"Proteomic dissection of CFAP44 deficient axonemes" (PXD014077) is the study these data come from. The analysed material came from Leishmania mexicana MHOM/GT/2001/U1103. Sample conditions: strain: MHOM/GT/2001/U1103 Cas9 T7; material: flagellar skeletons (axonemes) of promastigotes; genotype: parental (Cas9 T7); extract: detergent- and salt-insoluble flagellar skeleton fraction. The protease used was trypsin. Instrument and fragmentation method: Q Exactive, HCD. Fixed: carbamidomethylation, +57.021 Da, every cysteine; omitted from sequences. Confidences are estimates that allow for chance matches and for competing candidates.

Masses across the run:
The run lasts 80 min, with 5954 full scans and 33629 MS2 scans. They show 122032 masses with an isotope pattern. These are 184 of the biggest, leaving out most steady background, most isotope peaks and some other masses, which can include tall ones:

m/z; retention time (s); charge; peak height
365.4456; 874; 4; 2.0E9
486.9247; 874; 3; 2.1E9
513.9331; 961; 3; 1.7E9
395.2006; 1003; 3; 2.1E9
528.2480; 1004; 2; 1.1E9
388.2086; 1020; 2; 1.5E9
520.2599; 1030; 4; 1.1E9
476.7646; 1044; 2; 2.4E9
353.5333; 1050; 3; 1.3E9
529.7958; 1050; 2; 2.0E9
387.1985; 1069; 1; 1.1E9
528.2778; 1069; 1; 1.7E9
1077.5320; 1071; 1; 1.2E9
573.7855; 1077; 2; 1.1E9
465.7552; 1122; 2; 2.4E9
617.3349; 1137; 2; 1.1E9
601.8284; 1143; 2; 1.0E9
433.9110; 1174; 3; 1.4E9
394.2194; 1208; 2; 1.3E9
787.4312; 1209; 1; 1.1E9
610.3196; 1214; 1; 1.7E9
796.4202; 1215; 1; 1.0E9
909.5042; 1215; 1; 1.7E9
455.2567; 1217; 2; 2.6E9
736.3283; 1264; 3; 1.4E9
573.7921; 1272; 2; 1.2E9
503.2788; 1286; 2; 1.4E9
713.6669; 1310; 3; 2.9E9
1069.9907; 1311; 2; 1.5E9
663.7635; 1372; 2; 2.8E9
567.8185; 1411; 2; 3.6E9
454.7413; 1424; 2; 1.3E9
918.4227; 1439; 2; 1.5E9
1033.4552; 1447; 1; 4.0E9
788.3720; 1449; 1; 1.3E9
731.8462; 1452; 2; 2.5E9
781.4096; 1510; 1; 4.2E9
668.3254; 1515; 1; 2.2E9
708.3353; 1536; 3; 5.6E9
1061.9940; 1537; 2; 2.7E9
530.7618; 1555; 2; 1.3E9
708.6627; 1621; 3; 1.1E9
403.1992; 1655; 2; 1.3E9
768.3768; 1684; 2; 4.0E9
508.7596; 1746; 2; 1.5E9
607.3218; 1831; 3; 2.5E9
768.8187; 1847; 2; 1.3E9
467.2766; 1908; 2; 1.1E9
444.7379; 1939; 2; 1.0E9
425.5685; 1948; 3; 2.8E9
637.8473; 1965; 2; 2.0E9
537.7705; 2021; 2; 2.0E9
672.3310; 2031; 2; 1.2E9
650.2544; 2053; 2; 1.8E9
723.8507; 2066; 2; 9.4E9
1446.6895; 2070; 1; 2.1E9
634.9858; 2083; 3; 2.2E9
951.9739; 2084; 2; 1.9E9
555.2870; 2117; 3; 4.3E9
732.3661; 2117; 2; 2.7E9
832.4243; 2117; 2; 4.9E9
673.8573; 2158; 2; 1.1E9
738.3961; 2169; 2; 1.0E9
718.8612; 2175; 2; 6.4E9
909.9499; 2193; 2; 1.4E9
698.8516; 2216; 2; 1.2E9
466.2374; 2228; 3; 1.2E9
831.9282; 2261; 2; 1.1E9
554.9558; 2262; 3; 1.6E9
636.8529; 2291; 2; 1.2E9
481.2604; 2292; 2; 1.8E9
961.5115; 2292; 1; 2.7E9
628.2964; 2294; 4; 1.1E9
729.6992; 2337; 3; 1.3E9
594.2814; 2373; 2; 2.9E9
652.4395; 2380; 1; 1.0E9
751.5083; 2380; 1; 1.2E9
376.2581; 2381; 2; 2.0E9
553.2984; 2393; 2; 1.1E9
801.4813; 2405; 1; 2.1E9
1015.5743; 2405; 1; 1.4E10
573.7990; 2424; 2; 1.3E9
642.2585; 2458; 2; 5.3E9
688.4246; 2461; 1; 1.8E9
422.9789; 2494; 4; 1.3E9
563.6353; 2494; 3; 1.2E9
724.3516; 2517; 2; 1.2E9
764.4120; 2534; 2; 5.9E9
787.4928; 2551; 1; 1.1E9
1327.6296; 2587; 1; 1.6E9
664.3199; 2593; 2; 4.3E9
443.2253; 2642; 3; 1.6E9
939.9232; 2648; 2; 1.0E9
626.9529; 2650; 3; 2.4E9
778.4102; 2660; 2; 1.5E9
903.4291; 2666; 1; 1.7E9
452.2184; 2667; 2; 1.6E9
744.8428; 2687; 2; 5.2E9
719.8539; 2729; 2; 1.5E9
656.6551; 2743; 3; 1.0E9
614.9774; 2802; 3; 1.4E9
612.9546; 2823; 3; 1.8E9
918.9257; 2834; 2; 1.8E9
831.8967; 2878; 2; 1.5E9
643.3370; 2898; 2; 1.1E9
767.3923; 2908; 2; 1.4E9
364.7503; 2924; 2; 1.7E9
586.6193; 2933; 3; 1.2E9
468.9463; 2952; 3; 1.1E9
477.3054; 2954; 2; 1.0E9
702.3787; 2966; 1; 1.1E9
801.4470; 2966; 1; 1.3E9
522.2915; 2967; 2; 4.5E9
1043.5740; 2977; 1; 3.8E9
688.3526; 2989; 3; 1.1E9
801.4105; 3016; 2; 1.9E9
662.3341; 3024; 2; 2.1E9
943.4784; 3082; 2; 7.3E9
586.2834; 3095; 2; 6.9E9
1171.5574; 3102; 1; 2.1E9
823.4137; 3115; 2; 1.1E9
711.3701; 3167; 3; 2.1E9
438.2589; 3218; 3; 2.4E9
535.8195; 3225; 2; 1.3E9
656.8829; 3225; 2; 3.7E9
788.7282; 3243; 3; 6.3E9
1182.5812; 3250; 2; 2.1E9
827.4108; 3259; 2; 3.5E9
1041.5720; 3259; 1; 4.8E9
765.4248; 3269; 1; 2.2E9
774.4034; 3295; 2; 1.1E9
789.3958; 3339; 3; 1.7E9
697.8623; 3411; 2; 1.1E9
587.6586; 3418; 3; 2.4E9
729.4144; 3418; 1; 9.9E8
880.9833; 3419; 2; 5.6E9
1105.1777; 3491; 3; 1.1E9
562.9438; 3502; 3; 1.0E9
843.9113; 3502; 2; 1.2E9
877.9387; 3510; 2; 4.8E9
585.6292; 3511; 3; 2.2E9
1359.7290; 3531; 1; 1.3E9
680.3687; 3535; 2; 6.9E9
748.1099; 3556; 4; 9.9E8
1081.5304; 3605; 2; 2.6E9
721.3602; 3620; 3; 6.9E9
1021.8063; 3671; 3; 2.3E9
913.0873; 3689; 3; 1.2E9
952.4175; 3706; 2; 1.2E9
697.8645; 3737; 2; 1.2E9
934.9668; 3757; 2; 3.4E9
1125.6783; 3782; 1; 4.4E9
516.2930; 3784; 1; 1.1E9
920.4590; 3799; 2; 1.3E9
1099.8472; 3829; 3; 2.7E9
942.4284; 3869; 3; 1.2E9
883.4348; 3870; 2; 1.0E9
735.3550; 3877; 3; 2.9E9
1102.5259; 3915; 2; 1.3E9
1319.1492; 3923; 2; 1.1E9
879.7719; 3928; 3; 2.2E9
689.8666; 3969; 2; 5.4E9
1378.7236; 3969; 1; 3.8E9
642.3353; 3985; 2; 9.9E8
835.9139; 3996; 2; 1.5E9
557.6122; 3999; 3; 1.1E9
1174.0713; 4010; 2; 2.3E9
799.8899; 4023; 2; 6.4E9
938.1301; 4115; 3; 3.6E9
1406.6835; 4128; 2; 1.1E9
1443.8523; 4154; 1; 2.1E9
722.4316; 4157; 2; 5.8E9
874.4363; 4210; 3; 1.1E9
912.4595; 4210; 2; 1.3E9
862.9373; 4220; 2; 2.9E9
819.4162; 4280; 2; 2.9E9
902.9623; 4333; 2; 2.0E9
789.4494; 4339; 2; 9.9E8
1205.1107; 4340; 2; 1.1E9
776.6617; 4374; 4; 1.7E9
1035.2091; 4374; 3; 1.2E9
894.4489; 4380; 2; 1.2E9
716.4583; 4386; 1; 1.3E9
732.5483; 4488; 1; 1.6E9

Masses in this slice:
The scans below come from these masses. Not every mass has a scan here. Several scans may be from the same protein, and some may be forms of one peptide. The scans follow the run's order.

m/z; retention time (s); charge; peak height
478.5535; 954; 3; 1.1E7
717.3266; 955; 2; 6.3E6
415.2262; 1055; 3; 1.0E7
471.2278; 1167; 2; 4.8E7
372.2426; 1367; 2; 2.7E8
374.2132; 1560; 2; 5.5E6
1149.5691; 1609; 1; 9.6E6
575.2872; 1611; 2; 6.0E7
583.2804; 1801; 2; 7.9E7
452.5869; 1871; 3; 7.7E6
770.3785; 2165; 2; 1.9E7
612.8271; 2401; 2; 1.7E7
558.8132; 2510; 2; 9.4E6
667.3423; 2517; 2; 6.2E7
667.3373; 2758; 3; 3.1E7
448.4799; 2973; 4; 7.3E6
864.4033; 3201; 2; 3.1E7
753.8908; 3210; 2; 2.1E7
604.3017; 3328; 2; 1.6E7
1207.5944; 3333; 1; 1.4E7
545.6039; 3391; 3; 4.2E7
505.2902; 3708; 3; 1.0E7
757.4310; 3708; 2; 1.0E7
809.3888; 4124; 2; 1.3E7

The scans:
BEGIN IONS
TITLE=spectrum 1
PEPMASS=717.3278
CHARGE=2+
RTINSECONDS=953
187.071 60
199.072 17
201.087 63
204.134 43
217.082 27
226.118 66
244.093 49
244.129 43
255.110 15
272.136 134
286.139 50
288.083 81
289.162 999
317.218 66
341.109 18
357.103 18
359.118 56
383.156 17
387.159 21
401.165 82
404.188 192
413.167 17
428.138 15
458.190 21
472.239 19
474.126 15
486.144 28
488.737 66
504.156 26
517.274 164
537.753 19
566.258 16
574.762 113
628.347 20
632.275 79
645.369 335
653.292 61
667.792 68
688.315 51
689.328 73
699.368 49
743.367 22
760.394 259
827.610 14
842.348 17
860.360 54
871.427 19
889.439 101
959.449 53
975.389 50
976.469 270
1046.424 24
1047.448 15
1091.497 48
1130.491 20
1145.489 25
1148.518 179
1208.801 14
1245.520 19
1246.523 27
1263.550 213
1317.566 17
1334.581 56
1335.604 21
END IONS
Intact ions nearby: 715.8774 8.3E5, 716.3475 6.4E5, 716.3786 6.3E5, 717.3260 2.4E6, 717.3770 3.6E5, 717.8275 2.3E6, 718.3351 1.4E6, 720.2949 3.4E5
Peptide candidates:
1. VADGDSEDKIDNR [secure, 99%]
Source protein: Bystin (LMXM_29_0480, E9B0H3)
Peak annotations:
mz,ion
187.071,int(AD)
199.072,int(SE-H2O)
217.082,int(SE)
244.093,int(ADG)
244.129,int(DK)
272.136,y2-NH3
286.139,b3
288.083,int(DGD)
289.162,y2
359.118,int(ADGD)
387.159,y3-NH3
404.188,y3
458.190,b5
472.239,int(DKID)
488.737,y8++
517.274,y4
574.762,y10++
628.347,y5-NH3
632.275,y11++
645.369,y5
667.792,y12++
743.367,y6-NH3
760.394,y6
871.427,y7-H2O
889.439,y7
959.449,y8-NH3
976.469,y8
1091.497,y9
1145.489,b11
1148.518,y10
1246.523,y11-NH3
1263.550,y11
1317.566,y12-NH3
1334.581,y12

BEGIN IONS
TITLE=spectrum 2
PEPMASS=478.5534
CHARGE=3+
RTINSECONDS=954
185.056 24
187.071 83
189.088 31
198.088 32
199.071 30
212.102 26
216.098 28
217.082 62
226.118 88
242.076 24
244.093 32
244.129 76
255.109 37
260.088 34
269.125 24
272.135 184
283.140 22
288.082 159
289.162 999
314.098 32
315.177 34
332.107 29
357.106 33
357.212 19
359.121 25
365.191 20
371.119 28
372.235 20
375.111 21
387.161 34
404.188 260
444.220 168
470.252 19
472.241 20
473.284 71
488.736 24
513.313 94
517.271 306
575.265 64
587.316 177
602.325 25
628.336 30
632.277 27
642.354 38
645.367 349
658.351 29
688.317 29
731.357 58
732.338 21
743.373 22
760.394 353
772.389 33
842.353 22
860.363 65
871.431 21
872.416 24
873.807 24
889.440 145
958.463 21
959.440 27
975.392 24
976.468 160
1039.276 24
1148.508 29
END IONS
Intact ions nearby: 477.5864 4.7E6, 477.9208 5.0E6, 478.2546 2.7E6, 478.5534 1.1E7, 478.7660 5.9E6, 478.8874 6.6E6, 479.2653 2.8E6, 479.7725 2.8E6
The same neutral mass as scan 1, in a different charge state and at about the same time. The peaks in common include that scan's y4, y5, y6, y7, y8, y8++, y10 and y11++.
Peptide candidates:
1. VADGDSEDKIDNR [secure, 99%]
Source protein: Bystin (LMXM_29_0480, E9B0H3)
Peak annotations:
mz,ion
187.071,int(AD)
189.088,int(SE-CO)
199.071,int(SE-H2O)
217.082,int(SE)
242.076,int(GDS-H2O)
244.093,int(ADG)
244.129,int(DK)
260.088,int(GDS)
272.135,y2-NH3
288.082,int(DGD)
289.162,y2
314.098,int(DSE-H2O)
332.107,int(DSE)
357.212,int(DKI)
359.121,int(ADGD)
387.161,y3-NH3
404.188,y3
472.241,int(DKID)
488.736,y8++
517.271,y4
628.336,y5-NH3
632.277,y11++
645.367,y5
743.373,y6-NH3
760.394,y6
871.431,y7-H2O
872.416,y7-NH3
889.440,y7
958.463,y8-H2O
959.440,y8-NH3
976.468,y8
1148.508,y10

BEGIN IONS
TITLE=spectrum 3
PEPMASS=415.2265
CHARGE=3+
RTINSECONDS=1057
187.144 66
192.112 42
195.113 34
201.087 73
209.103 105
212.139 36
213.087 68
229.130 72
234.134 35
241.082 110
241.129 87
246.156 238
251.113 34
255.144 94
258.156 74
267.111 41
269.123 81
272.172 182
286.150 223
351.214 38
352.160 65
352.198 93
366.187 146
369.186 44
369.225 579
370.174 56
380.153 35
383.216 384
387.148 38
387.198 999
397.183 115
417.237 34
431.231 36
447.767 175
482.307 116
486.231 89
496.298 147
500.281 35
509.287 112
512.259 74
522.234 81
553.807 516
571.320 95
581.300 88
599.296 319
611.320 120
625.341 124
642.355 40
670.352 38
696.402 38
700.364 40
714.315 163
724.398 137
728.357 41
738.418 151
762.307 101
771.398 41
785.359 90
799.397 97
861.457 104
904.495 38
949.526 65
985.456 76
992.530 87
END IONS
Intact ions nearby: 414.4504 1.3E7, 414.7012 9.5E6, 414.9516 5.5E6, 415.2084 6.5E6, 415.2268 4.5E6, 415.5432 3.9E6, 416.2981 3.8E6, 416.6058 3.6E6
Peptide candidates:
1. HPDRIELHAR [secure, 99%]
Source protein: 1-acyl-sn-glycerol-3-phosphateacyltransferase-lik e protein (LMXM_31_1960, E9B2X4)
Peak annotations:
mz,ion
192.112,y3++
229.130,y2-NH3
246.156,y2
366.187,y3-NH3
369.186,int(PDR)
383.216,y3
431.231,b7++
447.767,y7++
496.298,y4
553.807,y9++
625.341,y5
724.398,int(PDRIEL)
738.418,y6
861.457,b7
992.530,y8-NH3

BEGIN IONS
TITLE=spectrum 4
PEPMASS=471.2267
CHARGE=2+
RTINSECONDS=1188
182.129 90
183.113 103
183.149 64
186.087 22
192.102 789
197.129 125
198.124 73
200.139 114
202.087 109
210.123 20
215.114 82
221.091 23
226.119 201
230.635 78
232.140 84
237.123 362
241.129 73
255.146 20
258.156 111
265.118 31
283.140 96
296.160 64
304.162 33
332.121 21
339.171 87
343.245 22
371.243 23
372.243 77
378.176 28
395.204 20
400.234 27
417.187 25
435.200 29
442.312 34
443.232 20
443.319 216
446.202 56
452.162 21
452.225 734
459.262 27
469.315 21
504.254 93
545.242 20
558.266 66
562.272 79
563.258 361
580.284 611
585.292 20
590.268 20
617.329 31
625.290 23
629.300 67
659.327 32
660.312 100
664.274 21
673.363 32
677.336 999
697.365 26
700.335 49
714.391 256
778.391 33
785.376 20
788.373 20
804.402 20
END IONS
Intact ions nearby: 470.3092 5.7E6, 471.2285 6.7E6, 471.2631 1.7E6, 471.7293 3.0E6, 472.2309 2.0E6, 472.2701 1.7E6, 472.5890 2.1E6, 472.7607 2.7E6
Peptide candidates:
1. YTPQGYGR [secure, 99%]
Source protein: Transmembrane protein (LMXM_27_0650, E9AYW6)
Peak annotations:
mz,ion
186.087,int(QG)
198.124,int(PQ-CO)
215.114,y2-NH3
221.091,int(GY)
226.119,int(PQ)
232.140,y2
237.123,a2
265.118,b2
283.140,int(PQG)
339.171,y6++
378.176,y3-NH3
395.204,y3
435.200,y4-NH3
446.202,int(PQGY)
452.225,y4
563.258,y5-NH3
580.284,y5
660.312,y6-NH3
677.336,y6
778.391,y7

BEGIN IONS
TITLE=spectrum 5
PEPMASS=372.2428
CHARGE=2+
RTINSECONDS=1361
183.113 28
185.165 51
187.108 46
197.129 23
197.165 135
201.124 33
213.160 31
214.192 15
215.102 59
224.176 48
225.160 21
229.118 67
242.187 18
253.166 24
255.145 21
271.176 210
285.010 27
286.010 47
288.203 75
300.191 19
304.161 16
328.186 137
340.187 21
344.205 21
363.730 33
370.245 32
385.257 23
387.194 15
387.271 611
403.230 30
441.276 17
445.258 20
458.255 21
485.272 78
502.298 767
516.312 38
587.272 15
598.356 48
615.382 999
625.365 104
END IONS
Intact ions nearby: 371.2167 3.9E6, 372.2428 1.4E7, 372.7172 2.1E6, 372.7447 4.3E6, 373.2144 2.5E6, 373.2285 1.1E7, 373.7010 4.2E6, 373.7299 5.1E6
Peptide candidates:
1. KIVANAK [outside chance, 30%]
Source protein: Uncharacterized protein (LMXM_20_1260, E9AUR6), if the peptide is right
Peak annotations:
mz,ion
185.165,int(IV-CO)
201.124,y2-NH3
213.160,int(IV)
214.192,a2
224.176,b2-H2O
225.160,b2-NH3
242.187,b2
363.730,prec-NH3++
403.230,y4
485.272,y5-NH3
502.298,y5
598.356,y6-NH3
615.382,y6

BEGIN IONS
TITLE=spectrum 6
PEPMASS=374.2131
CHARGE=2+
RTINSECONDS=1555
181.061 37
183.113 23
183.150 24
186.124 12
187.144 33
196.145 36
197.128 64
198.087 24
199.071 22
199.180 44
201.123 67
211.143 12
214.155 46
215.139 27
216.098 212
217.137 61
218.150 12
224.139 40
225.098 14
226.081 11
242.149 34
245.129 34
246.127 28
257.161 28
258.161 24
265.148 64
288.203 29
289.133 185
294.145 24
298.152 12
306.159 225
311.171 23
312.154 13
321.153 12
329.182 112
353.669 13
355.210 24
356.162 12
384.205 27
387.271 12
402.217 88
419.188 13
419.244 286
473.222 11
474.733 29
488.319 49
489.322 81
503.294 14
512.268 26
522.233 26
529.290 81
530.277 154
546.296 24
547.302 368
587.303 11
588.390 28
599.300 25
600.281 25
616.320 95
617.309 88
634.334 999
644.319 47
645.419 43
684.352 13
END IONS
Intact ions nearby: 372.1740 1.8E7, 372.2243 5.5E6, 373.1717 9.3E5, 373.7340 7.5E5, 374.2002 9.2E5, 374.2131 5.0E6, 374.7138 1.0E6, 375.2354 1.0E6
Peptide candidates: no confident match

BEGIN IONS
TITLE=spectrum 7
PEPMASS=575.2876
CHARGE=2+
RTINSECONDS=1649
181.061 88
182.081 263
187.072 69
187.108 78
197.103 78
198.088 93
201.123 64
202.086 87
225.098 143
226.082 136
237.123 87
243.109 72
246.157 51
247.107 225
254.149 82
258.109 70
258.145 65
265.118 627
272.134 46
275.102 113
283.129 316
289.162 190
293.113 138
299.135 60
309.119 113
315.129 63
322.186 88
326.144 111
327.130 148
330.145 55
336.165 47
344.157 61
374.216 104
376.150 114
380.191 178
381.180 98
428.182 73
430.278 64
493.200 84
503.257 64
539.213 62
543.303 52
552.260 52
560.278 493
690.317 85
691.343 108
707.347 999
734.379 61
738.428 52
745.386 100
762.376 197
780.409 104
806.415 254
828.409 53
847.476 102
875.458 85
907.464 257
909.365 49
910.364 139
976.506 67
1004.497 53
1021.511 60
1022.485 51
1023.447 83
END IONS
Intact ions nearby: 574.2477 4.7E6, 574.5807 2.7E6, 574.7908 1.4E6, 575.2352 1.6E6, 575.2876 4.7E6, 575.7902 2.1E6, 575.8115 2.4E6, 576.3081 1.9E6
Peptide candidates:
1. QNTVFGEQAR [secure, 99%]
Source protein: Transmembrane protein (LMXM_27_0650, E9AYW6)
Peak annotations:
mz,ion
225.098,b2-H2O
226.082,b2-NH3
243.109,b2
246.157,y2
315.129,int(GEQ)
326.144,b3-H2O
327.130,b3-NH3
344.157,b3
374.216,y3
503.257,y4
560.278,y5
690.317,y6-NH3
707.347,y6
806.415,y7
907.464,y8
1021.511,y9

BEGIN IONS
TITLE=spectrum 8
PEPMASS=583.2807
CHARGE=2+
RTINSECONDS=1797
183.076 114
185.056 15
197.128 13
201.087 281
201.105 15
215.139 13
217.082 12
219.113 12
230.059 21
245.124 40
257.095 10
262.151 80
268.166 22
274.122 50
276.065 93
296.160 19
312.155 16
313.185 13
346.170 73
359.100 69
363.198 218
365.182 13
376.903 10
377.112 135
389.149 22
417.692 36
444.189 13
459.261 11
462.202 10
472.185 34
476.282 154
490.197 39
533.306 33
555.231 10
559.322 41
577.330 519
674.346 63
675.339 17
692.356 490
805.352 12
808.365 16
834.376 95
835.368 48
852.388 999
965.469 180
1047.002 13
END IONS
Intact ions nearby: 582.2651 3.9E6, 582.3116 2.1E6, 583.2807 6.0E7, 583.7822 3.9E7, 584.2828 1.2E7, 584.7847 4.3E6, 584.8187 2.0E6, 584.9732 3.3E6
Peptide candidates:
1. EAICDTITSR [secure, 99%]
Source protein: Transmembrane protein (LMXM_27_0650, E9AYW6)
Peak annotations:
mz,ion
183.076,b2-H2O
197.128,int(TI-H2O)
201.087,b2
215.139,int(TI)
217.082,int(DT)
245.124,y2-NH3
262.151,y2
274.122,int(IC)
276.065,int(CD)
296.160,b3-H2O
346.170,y3-NH3
359.100,int(CDT-H2O)
363.198,y3
377.112,int(CDT)
389.149,int(ICD)
417.692,y7-H2O++
476.282,y4
490.197,int(ICDT)
559.322,y5-H2O
577.330,y5
674.346,y6-H2O
692.356,y6
834.376,y7-H2O
835.368,y7-NH3
852.388,y7
965.469,y8

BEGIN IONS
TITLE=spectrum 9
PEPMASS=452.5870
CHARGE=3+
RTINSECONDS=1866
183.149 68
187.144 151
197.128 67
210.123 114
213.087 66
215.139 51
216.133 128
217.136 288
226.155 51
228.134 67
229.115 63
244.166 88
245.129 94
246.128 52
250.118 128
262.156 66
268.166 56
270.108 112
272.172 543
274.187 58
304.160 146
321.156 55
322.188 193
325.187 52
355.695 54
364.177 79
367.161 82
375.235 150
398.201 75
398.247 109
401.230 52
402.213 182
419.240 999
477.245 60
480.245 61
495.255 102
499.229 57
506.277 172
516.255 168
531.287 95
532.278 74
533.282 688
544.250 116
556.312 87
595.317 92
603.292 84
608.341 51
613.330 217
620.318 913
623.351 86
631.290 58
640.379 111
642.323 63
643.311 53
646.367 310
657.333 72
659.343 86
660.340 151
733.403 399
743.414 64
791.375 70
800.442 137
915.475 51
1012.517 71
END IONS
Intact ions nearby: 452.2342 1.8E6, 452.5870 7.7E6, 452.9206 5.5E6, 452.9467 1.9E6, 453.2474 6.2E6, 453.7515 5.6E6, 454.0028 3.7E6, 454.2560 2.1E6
Peptide candidates:
1. SKKPDGPLNPFR [secure, 99%]
Source protein: 1-acyl-sn-glycerol-3-phosphateacyltransferase-lik e protein (LMXM_31_1960, E9B2X4)
Peak annotations:
mz,ion
210.123,y3++
216.133,b2
268.166,int(GPL)
270.108,int(PDG)
322.188,y2
325.187,int(PLN)
355.695,b7++
367.161,int(PDGP)
398.201,int(KPDG)
401.230,y3-H2O
402.213,y3-NH3
419.240,y3
480.245,int(PDGPL)
516.255,y4-NH3
533.282,y4
556.312,b5
595.317,b6-H2O
613.330,b6
646.367,y5
743.414,y6
800.442,y7
915.475,y8
1012.517,y9

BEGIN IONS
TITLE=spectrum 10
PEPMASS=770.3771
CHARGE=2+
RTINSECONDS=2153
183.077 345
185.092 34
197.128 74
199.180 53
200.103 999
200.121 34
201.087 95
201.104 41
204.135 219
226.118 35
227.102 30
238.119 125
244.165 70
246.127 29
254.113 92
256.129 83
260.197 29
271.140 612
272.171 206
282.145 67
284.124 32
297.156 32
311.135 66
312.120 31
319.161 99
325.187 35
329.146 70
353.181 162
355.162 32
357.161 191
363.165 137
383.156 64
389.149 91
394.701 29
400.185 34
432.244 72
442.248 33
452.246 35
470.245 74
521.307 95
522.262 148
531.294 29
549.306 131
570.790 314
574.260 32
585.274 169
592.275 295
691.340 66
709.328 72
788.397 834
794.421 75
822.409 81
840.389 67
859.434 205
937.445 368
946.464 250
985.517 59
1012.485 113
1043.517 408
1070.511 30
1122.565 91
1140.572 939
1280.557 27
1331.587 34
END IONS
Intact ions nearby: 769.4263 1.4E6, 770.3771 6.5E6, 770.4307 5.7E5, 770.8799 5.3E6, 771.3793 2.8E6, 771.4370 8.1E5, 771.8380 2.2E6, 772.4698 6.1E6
Peptide candidates:
1. AQAEPPSAPVCLDGK [secure, 99%]
Source protein: 1-acyl-sn-glycerol-3-phosphateacyltransferase-lik e protein (LMXM_31_1960, E9B2X4)
Peak annotations:
mz,ion
183.077,b2-NH3
185.092,int(PS)
197.128,int(PV)
200.103,b2
201.087,int(AE)
201.104,b2 isotope
204.135,y2
227.102,int(EP)
238.119,int(PSA-H2O)
254.113,b3-NH3
256.129,int(PSA)
271.140,b3
282.145,int(PPS)
311.135,int(QAE-H2O)
319.161,y3
329.146,int(QAE)
353.181,int(PPSA)
357.161,int(PVC)
383.156,b4-NH3
389.149,int(CLD)
394.701,y7++
400.185,b4
432.244,y4
470.245,int(PVCL)
522.262,y10++
549.306,int(PPSAPV)
570.790,y11++
574.260,y5-H2O
585.274,int(PVCLD)
592.275,y5
691.340,y6
788.397,y7
859.434,y8
946.464,y9
1043.517,y10
1122.565,y11-H2O
1140.572,y11

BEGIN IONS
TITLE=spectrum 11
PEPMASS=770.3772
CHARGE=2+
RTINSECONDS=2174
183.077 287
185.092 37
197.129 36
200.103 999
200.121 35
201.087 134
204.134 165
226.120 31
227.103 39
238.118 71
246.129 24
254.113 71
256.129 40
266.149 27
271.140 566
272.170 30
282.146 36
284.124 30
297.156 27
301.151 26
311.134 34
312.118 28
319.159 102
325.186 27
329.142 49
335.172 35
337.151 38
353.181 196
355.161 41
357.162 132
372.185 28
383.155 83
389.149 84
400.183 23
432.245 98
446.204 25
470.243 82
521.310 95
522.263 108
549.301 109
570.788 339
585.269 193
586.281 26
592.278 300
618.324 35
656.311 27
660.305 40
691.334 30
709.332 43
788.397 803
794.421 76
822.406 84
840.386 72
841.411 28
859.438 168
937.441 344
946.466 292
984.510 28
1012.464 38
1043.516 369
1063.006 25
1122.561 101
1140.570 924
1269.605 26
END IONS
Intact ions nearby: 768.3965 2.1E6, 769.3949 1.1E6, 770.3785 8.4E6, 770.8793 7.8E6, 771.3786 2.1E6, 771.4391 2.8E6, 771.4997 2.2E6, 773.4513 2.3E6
The same precursor as scan 10 and at about the same time. The peaks in common include that scan's y5, y7, y8, y9, y10, y10++, y11 and y11++.
Peptide candidates:
1. AQAEPPSAPVCLDGK [secure, 99%]
Source protein: 1-acyl-sn-glycerol-3-phosphateacyltransferase-lik e protein (LMXM_31_1960, E9B2X4)
Peak annotations:
mz,ion
183.077,b2-NH3
185.092,int(PS)
197.129,int(PV)
200.103,b2
201.087,int(AE)
204.134,y2
227.103,int(EP)
238.118,int(PSA-H2O)
254.113,b3-NH3
256.129,int(PSA)
271.140,b3
282.146,int(PPS)
301.151,y3-H2O
319.159,y3
353.181,int(PPSA)
357.162,int(PVC)
372.185,a4
383.155,b4-NH3
389.149,int(CLD)
400.183,b4
432.245,y4
470.243,int(PVCL)
522.263,y10++
549.301,int(PPSAPV)
570.788,y11++
585.269,int(PVCLD)
592.278,y5
788.397,y7
859.438,y8
946.466,y9
1043.516,y10
1122.561,y11-H2O
1140.570,y11
1269.605,y12

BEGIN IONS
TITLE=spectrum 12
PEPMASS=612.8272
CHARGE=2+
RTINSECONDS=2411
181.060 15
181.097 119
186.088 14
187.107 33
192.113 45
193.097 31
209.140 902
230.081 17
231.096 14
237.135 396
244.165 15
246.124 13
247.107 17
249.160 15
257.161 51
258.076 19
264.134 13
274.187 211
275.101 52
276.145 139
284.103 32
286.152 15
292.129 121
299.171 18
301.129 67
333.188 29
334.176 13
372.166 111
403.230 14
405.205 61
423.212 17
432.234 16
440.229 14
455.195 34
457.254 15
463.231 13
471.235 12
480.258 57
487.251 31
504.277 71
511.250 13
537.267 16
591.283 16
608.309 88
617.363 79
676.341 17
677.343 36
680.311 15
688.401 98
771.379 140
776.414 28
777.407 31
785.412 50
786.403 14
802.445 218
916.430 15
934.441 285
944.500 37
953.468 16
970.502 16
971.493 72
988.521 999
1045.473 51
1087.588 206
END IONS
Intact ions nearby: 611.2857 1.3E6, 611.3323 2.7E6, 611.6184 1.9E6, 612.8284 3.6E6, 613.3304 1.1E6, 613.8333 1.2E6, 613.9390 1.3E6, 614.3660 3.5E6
Peptide candidates:
1. HVWNAITEVR [secure, 99%]
Source protein: 1-acyl-sn-glycerol-3-phosphateacyltransferase-lik e protein (LMXM_31_1960, E9B2X4)
Peak annotations:
mz,ion
186.088,int(NA)
209.140,a2
231.096,int(TE)
237.135,b2
257.161,y2-NH3
274.187,y2
299.171,int(NAI)
301.129,int(WN)
372.166,int(WNA)
403.230,y3
405.205,b3-H2O
423.212,b3
471.235,int(VWNA)
487.251,y4-NH3
504.277,y4
617.363,y5
688.401,y6
785.412,y7-NH3
802.445,y7
934.441,b8-NH3
970.502,y8-H2O
971.493,y8-NH3
988.521,y8
1087.588,y9
Likely co-fragmented peptide: YQYYQFASR/2 at m/z 613.29, with b2 292.129, y3 333.188, b3 455.195, y4 480.258, y6 771.379

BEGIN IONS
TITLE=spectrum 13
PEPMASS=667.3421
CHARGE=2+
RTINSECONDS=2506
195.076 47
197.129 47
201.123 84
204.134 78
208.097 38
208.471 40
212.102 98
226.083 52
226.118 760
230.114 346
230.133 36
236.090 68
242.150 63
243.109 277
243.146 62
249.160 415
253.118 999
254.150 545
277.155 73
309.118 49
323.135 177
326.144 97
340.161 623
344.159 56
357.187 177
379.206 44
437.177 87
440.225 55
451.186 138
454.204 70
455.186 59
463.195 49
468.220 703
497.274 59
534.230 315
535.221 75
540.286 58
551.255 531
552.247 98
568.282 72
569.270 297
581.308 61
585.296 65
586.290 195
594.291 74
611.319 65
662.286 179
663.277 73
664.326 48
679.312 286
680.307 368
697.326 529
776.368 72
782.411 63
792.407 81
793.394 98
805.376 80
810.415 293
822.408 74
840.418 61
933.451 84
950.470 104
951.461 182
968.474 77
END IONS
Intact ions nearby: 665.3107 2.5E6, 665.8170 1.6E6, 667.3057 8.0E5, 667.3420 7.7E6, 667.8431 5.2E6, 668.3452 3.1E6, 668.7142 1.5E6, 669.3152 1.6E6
Peptide candidates:
1. ASLPQNQTQLYA [probable, 90%]
Source protein: Transmembrane protein (LMXM_27_0650, E9AYW6)
Peak annotations:
mz,ion
253.118,y2
254.150,b3-H2O
497.274,b5
594.291,b6-NH3
611.319,b6
822.408,b8-H2O
840.418,b8
950.470,b9-H2O
951.461,b9-NH3
968.474,b9

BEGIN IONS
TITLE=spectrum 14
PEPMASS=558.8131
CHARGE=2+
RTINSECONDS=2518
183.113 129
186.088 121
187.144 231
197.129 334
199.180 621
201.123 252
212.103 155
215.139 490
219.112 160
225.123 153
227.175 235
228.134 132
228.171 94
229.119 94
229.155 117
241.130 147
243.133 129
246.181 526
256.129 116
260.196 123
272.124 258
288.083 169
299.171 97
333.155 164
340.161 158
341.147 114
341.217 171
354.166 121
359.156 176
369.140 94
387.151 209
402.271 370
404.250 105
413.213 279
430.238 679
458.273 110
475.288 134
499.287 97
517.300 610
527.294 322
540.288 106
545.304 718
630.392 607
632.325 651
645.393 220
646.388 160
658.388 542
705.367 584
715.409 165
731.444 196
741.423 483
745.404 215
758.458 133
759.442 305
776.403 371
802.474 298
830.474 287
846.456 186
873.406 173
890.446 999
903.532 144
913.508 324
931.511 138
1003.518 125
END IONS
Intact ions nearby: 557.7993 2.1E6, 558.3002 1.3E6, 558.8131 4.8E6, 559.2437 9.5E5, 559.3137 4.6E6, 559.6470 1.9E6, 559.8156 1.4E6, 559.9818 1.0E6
Peptide candidates:
1. LLNAFQPASR [secure, 99%]
Source protein: Bystin (LMXM_29_0480, E9B0H3)
Peak annotations:
mz,ion
199.180,a2
227.175,b2
256.129,int(PAS)
299.171,int(LNA)
333.155,int(NAF)
341.217,b3
413.213,y4-NH3
430.238,y4
540.288,y5-H2O
705.367,y6
776.403,y7
890.446,y8
1003.518,y9
Likely co-fragmented peptide: TRTVSLTATIDNGVVK/3 at m/z 558.98, with y2 246.181, y4 402.271, b4 458.273, b5 545.304, b6 658.388, b8 830.474

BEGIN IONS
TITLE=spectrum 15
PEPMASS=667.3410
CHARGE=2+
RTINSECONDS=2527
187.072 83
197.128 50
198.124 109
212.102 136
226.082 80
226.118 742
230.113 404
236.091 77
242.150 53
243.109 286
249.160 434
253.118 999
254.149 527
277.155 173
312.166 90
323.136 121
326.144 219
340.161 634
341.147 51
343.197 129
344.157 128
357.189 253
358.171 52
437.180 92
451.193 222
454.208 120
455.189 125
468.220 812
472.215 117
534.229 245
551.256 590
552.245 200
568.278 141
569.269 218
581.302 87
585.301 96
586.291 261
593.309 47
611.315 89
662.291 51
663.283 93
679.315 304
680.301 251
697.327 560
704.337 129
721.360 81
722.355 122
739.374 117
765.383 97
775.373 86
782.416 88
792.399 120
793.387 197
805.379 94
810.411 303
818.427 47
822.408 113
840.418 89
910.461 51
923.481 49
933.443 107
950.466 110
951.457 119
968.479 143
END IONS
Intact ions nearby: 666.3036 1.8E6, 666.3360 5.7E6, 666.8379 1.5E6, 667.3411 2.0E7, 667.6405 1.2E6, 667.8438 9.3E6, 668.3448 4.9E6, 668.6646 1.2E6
Same precursor as scan 13 and at about the same time. Shared peaks include that scan's b6, b8, b9 and y2.
Peptide candidates:
1. ASLPQNQTQLYA [probable, 90%]
Source protein: Transmembrane protein (LMXM_27_0650, E9AYW6)
Peak annotations:
mz,ion
253.118,y2
254.149,b3-H2O
593.309,b6-H2O
611.315,b6
721.360,b7-H2O
739.374,b7
822.408,b8-H2O
840.418,b8
950.466,b9-H2O
951.457,b9-NH3
968.479,b9

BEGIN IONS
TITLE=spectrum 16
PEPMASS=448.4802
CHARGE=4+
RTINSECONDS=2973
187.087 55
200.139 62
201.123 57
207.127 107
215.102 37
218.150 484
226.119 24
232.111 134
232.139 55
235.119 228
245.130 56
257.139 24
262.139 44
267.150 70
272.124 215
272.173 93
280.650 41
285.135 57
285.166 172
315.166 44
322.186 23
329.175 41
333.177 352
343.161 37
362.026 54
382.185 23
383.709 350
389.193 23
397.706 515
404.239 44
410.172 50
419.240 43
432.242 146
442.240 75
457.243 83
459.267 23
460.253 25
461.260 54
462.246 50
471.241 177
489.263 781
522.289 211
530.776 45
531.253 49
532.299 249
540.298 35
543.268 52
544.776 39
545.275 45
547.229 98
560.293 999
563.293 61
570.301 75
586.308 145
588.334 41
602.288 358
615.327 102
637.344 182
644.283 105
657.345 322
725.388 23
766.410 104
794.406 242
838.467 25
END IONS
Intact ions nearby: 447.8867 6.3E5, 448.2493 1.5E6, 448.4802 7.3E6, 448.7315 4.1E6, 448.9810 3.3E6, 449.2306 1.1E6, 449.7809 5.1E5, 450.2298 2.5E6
Peptide candidates:
1. RQFGAPHFFDVGVDAK [secure, 99%]
Source protein: Transmembrane protein (LMXM_27_0650, E9AYW6)
Peak annotations:
mz,ion
200.139,y2-H2O
201.123,y2-NH3
215.102,int(DV)
218.150,y2
226.119,int(GAP)
235.119,int(PH)
245.130,b4++
257.139,int(HF-CO)
272.124,int(DVG)
280.650,b5++
285.135,int(HF)
285.166,b2
315.166,y3-H2O
329.175,b6++
333.177,y3
343.161,int(GVDA)
382.185,int(PHF)
389.193,b7-NH3++
397.706,b7++
404.239,a3
410.172,int(FFD)
471.241,b8++
532.299,a5
543.268,b5-NH3
544.776,b9++
545.275,b9++ isotope
547.229,int(HFFD)
560.293,b5
588.334,y6
602.288,b10++
644.283,int(PHFFD)
657.345,b6
766.410,a7
794.406,b7

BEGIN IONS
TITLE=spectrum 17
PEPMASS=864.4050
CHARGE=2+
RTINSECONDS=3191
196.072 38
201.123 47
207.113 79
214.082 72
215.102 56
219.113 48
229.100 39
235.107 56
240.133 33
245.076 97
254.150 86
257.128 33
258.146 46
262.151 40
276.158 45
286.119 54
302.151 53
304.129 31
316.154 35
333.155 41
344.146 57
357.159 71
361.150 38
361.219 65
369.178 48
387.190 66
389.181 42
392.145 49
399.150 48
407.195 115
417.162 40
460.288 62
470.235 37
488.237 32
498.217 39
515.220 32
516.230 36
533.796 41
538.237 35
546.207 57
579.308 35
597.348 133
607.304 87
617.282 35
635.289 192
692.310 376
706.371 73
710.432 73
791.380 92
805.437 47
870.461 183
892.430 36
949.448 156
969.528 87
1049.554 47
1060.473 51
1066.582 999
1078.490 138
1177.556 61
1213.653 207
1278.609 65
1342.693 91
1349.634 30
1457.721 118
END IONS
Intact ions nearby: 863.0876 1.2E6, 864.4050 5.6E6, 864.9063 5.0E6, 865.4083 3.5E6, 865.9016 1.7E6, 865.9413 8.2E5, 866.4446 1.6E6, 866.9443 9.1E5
Peptide candidates:
1. GSSFATVEGTVGPMMEK [secure, 99%]
Source protein: 1-acyl-sn-glycerol-3-phosphateacyltransferase-lik e protein (LMXM_31_1960, E9B2X4)
Peak annotations:
mz,ion
214.082,b3-H2O
254.150,int(VGP)
258.146,y2-H2O
276.158,y2
361.150,b4-H2O
389.181,y3-H2O
407.195,y3
417.162,int(GPMM)
538.237,y4
617.282,y5-H2O
635.289,y5
692.310,y6
791.380,y7
892.430,y8
949.448,y9
1060.473,y10-H2O
1078.490,y10
1177.556,y11
1278.609,y12
1349.634,y13
Likely co-fragmented peptide: ATVDEFPVCIHVVSR/2 at m/z 864.94, with y2 262.151, y3 361.219, b4 387.190, y4 460.288, b5 516.230, y5 597.348, y6 710.432, y7 870.461, y8 969.528, y9 1066.582, y10 1213.653, y11 1342.693, y12 1457.721

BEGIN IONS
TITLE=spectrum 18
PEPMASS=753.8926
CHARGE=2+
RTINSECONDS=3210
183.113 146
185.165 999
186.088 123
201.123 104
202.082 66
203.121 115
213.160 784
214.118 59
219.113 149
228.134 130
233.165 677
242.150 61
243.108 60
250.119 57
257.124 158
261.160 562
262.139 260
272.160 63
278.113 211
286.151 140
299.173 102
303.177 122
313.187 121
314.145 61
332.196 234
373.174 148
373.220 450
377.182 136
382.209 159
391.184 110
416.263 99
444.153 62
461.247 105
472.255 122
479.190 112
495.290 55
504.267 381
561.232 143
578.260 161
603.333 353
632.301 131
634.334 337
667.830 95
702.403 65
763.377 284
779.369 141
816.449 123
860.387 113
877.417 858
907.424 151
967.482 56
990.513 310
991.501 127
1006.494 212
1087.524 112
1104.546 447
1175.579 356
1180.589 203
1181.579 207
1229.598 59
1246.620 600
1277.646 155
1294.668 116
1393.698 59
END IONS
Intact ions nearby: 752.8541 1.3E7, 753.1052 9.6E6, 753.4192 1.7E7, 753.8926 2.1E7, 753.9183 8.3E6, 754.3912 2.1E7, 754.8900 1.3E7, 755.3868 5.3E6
Peptide candidates:
1. IFAANLNESMLQR [secure, 99%]
Source protein: Bystin (LMXM_29_0480, E9B0H3)
Peak annotations:
mz,ion
233.165,a2
257.124,int(AAN)
261.160,b2
286.151,y2-NH3
299.173,int(ANL)
303.177,y2
332.196,b3
416.263,y3
634.334,y5
763.377,y6
860.387,y7-NH3
877.417,y7
990.513,y8
1087.524,y9-NH3
1104.546,y9
1175.579,y10
1229.598,y11-NH3
1246.620,y11
1393.698,y12
Likely co-fragmented peptide: VMSALVQFGSDPTR/2 at m/z 754.39, with y3 373.220, y6 632.301, y7 779.369, y8 907.424, y9 1006.494, y12 1277.646

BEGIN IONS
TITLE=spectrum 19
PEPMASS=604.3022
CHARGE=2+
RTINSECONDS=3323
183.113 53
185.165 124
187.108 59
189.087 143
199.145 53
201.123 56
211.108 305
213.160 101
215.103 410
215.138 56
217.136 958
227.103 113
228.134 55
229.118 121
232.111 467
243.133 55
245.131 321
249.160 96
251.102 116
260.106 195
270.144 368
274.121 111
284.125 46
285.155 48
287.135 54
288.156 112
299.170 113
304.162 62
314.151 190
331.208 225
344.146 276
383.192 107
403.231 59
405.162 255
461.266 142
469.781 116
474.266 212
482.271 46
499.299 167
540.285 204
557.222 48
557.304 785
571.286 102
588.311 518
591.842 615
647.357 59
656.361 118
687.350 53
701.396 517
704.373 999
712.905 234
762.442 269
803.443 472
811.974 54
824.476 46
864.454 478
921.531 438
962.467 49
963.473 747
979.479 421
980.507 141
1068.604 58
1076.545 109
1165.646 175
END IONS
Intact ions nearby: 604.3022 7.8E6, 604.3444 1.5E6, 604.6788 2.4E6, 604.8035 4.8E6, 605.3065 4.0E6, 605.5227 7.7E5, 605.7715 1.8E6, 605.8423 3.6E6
Peptide candidates:
1. MLCVFPEGVR [secure, 99%]
Source protein: 1-acyl-sn-glycerol-3-phosphateacyltransferase-lik e protein (LMXM_31_1960, E9B2X4)
Peak annotations:
mz,ion
217.136,a2
245.131,b2
284.125,int(PEG)
331.208,y3
383.192,int(PEGV)
405.162,b3
540.285,y5-NH3
557.304,y5
687.350,y6-NH3
704.373,y6
803.443,y7
963.473,y8
1076.545,y9

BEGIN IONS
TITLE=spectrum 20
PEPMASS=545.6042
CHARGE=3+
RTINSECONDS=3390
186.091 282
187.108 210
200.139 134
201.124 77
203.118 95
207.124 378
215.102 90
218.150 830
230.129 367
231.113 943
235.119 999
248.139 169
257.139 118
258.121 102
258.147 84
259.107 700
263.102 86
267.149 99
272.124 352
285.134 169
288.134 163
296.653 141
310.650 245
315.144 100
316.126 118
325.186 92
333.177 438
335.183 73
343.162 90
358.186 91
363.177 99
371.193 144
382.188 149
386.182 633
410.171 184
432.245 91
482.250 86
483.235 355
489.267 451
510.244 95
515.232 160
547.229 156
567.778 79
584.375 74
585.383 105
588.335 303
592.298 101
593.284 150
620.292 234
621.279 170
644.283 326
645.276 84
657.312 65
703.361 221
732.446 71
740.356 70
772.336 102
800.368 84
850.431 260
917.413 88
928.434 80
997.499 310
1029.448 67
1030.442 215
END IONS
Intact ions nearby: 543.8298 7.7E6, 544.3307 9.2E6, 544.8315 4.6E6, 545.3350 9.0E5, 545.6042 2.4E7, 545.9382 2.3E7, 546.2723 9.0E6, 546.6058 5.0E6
Compared with scan 16, this peptide measures about 156.10 Da lighter. The peaks in common include that scan's y2, y3 and y6.
Peptide candidates:
1. QFGAPHFFDVGVDAK [secure, 99%]
Source protein: Transmembrane protein (LMXM_27_0650, E9AYW6)
Peak annotations:
mz,ion
187.108,int(DV-CO)
200.139,y2-H2O
201.124,y2-NH3
207.124,int(PH-CO)
215.102,int(DV)
218.150,y2
235.119,int(PH)
248.139,a2
257.139,int(HF-CO)
258.121,b2-H2O
259.107,b2-NH3
263.102,int(FD)
272.124,int(DVG)
285.134,int(HF)
310.650,b6-H2O++
315.144,b3-H2O
316.126,b3-NH3
333.177,y3
343.162,int(GVDA)
363.177,int(GAPH)
371.193,int(DVGV)
382.188,int(PHF)
386.182,b4-H2O
410.171,int(FFD)
432.245,y4
483.235,b5-H2O
489.267,y5
515.232,b9-H2O++
547.229,int(HFFD)
567.778,y10++
588.335,y6
593.284,b11-H2O++
620.292,b6-H2O
621.279,b6-NH3
644.283,int(PHFFD)
703.361,y7
850.431,y8
997.499,y9
1029.448,b9-H2O
1030.442,b9-NH3

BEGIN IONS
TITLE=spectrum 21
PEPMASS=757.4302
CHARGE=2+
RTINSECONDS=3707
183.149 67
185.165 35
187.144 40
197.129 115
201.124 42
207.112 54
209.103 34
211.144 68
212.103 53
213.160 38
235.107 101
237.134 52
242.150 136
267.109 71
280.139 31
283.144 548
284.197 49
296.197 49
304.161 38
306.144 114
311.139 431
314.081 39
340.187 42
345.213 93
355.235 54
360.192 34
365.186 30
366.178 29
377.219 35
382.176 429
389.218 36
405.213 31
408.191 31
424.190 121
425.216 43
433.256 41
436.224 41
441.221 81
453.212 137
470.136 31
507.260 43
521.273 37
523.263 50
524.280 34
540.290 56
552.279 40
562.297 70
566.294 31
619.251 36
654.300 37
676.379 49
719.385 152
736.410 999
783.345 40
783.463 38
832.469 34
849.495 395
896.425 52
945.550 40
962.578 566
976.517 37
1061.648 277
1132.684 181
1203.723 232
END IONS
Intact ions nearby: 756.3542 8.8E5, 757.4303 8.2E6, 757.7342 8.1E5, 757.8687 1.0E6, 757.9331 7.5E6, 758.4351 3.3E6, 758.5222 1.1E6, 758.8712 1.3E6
Peptide candidates:
1. FYAAVLLPVVHER [secure, 99%]
Source protein: Bystin (LMXM_29_0480, E9B0H3)
Peak annotations:
mz,ion
183.149,int(LP-CO)
185.165,int(VL-CO)
197.129,int(PV)
207.112,int(YA-CO)
211.144,int(LP)
213.160,int(VL)
235.107,int(YA)
237.134,int(VH)
242.150,int(AAV)
267.109,int(HE)
283.144,a2
284.197,int(AVL)
296.197,int(PVV)
304.161,y2
306.144,int(YAA)
311.139,b2
355.235,int(AAVL)
360.192,y6-NH3++
366.178,int(VHE)
382.176,b3
405.213,int(YAAV)
424.190,y3-NH3
425.216,a4
433.256,int(PVVH)
441.221,y3
453.212,b4
523.263,y4-NH3
540.290,y4
552.279,b5
562.297,int(PVVHE)
719.385,y6-NH3
736.410,y6
832.469,y7-NH3
849.495,y7
945.550,y8-NH3
962.578,y8
1061.648,y9
1132.684,y10
1203.723,y11

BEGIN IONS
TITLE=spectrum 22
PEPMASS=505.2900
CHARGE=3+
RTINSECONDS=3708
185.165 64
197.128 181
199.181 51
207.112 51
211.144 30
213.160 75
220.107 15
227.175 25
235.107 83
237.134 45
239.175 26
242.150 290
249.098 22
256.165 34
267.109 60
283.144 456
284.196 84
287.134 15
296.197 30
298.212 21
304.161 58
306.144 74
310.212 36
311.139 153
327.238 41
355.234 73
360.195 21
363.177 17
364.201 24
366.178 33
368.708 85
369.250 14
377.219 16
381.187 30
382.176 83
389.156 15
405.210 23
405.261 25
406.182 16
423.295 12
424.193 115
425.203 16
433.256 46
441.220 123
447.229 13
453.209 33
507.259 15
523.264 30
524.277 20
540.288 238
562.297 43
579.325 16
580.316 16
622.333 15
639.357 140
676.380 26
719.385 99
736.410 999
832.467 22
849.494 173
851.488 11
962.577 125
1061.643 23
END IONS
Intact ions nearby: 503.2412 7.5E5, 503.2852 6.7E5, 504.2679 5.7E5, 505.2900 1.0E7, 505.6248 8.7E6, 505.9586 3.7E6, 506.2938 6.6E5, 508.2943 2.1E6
Same neutral mass as scan 21, at another charge and at about the same time. The peaks in common include that scan's b4, y2, y3, y4, y6, y7, y8 and y9.
Peptide candidates:
1. FYAAVLLPVVHER [secure, 99%]
Source protein: Bystin (LMXM_29_0480, E9B0H3)
Peak annotations:
mz,ion
185.165,int(VL-CO)
197.128,int(PV)
199.181,int(LL-CO)
207.112,int(YA-CO)
211.144,int(LP)
213.160,int(VL)
227.175,int(LL)
235.107,int(YA)
237.134,int(VH)
242.150,int(AAV)
249.098,int(HE-H2O)
267.109,int(HE)
283.144,a2
284.196,int(AVL)
287.134,y2-NH3
296.197,int(PVV)
304.161,y2
306.144,int(YAA)
310.212,int(LPV)
311.139,b2
355.234,int(AAVL)
360.195,y6-NH3++
366.178,int(VHE)
368.708,y6++
382.176,b3
405.210,int(YAAV)
423.295,int(VLLP)
424.193,y3-NH3
433.256,int(PVVH)
441.220,y3
453.209,b4
523.264,y4-NH3
540.288,y4
562.297,int(PVVHE)
622.333,y5-NH3
639.357,y5
719.385,y6-NH3
736.410,y6
832.467,y7-NH3
849.494,y7
962.577,y8
1061.643,y9

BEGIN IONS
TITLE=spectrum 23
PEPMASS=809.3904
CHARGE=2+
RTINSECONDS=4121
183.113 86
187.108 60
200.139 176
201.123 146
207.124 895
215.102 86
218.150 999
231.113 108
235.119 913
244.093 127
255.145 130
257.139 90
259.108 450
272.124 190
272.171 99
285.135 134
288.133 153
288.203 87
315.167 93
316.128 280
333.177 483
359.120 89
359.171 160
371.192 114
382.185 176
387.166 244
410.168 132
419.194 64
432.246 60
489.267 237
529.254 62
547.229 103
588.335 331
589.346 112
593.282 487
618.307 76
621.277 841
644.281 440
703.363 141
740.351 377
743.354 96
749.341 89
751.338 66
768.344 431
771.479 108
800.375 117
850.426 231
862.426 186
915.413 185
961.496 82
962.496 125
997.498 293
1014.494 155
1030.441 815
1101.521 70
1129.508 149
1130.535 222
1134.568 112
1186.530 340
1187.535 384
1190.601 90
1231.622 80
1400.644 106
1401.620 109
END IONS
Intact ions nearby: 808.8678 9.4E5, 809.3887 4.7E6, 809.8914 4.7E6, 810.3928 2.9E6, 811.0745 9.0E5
Against scan 20, this peptide measures about 17.02 Da lighter. Recurring here: that scan's y2, y3, y4, y5, y6, y7, y8 and y9.
Peptide candidates:
1. [-17.0265]-QFGAPHFFDVGVDAK [secure, 99%]
Source protein: Transmembrane protein (LMXM_27_0650, E9AYW6)
Peak annotations:
mz,ion
187.108,int(DV-CO)
200.139,y2-H2O
201.123,y2-NH3
207.124,int(PH-CO)
215.102,int(DV)
218.150,y2
231.113,a2
235.119,int(PH)
257.139,int(HF-CO)
259.108,b2
272.124,int(DVG)
285.135,int(HF)
288.133,a3
315.167,y3-H2O
316.128,b3
333.177,y3
359.171,a4
371.192,int(DVGV)
382.185,int(PHF)
387.166,b4
410.168,int(FFD)
419.194,int(FDVG)
432.246,y4
489.267,y5
529.254,int(PHFF)
547.229,int(HFFD)
588.335,y6
593.282,a6
621.277,b6
644.281,int(PHFFD)
703.363,y7
740.351,a7
743.354,int(PHFFDV)
768.344,b7
800.375,prec-H2O++
850.426,y8
915.413,b8
997.498,y9
1030.441,b9
1101.521,a10
1129.508,b10
1134.568,y10
1186.530,b11
1187.535,b11 isotope
1231.622,y11

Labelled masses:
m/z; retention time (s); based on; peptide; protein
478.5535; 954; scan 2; VADGDSEDKIDNR; Bystin (E9B0H3)
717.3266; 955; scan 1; VADGDSEDKIDNR; Bystin (E9B0H3)
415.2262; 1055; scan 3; HPDRIELHAR; 1-acyl-sn-glycerol-3-phosphateacyltransferase-lik e protein (E9B2X4)
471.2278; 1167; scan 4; YTPQGYGR; Transmembrane protein (E9AYW6)
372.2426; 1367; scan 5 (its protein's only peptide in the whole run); KIVANAK (only a guess); Uncharacterized protein (E9AUR6), if the peptide is right (rests on one peptide)
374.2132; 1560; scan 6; unknown; -
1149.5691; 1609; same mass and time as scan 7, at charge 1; QNTVFGEQAR; Transmembrane protein (E9AYW6)
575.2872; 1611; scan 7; QNTVFGEQAR; Transmembrane protein (E9AYW6)
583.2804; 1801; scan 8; EAICDTITSR; Transmembrane protein (E9AYW6)
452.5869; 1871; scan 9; SKKPDGPLNPFR; 1-acyl-sn-glycerol-3-phosphateacyltransferase-lik e protein (E9B2X4)
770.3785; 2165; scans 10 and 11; AQAEPPSAPVCLDGK; 1-acyl-sn-glycerol-3-phosphateacyltransferase-lik e protein (E9B2X4)
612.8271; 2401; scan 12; HVWNAITEVR; 1-acyl-sn-glycerol-3-phosphateacyltransferase-lik e protein (E9B2X4)
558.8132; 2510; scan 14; LLNAFQPASR; Bystin (E9B0H3)
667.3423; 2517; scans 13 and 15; ASLPQNQTQLYA; Transmembrane protein (E9AYW6)
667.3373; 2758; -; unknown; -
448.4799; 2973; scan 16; RQFGAPHFFDVGVDAK; Transmembrane protein (E9AYW6)
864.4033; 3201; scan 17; GSSFATVEGTVGPMMEK; 1-acyl-sn-glycerol-3-phosphateacyltransferase-lik e protein (E9B2X4)
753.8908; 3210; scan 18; IFAANLNESMLQR; Bystin (E9B0H3)
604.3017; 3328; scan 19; MLCVFPEGVR; 1-acyl-sn-glycerol-3-phosphateacyltransferase-lik e protein (E9B2X4)
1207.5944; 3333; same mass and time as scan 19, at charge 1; MLCVFPEGVR; 1-acyl-sn-glycerol-3-phosphateacyltransferase-lik e protein (E9B2X4)
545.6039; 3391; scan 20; QFGAPHFFDVGVDAK; Transmembrane protein (E9AYW6)
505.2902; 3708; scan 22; FYAAVLLPVVHER; Bystin (E9B0H3)
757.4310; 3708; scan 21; FYAAVLLPVVHER; Bystin (E9B0H3)
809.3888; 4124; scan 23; [-17.0265]-QFGAPHFFDVGVDAK; Transmembrane protein (E9AYW6)

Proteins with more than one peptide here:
- Scans 1, 2, 14, 18, 21 and 22: 4 peptides of Bystin (LMXM_29_0480, E9B0H3). These scans cover residues 155-164, 199-211 and 267-292 of its 469 residues.
- Scans 3, 9, 10, 11, 12, 17 and 19: 6 peptides of 1-acyl-sn-glycerol-3-phosphateacyltransferase-lik e protein (LMXM_31_1960, E9B2X4). These scans cover residues 145-161, 171-192, 252-261, 264-273 and 277-291 of its 293 residues.
- Scans 4, 7, 8, 13, 15, 16, 20 and 23: 6 peptides of Transmembrane protein (LMXM_27_0650, E9AYW6). These scans cover residues 62-77, 80-89, 92-99, 129-138 and 156-167 of its 167 residues.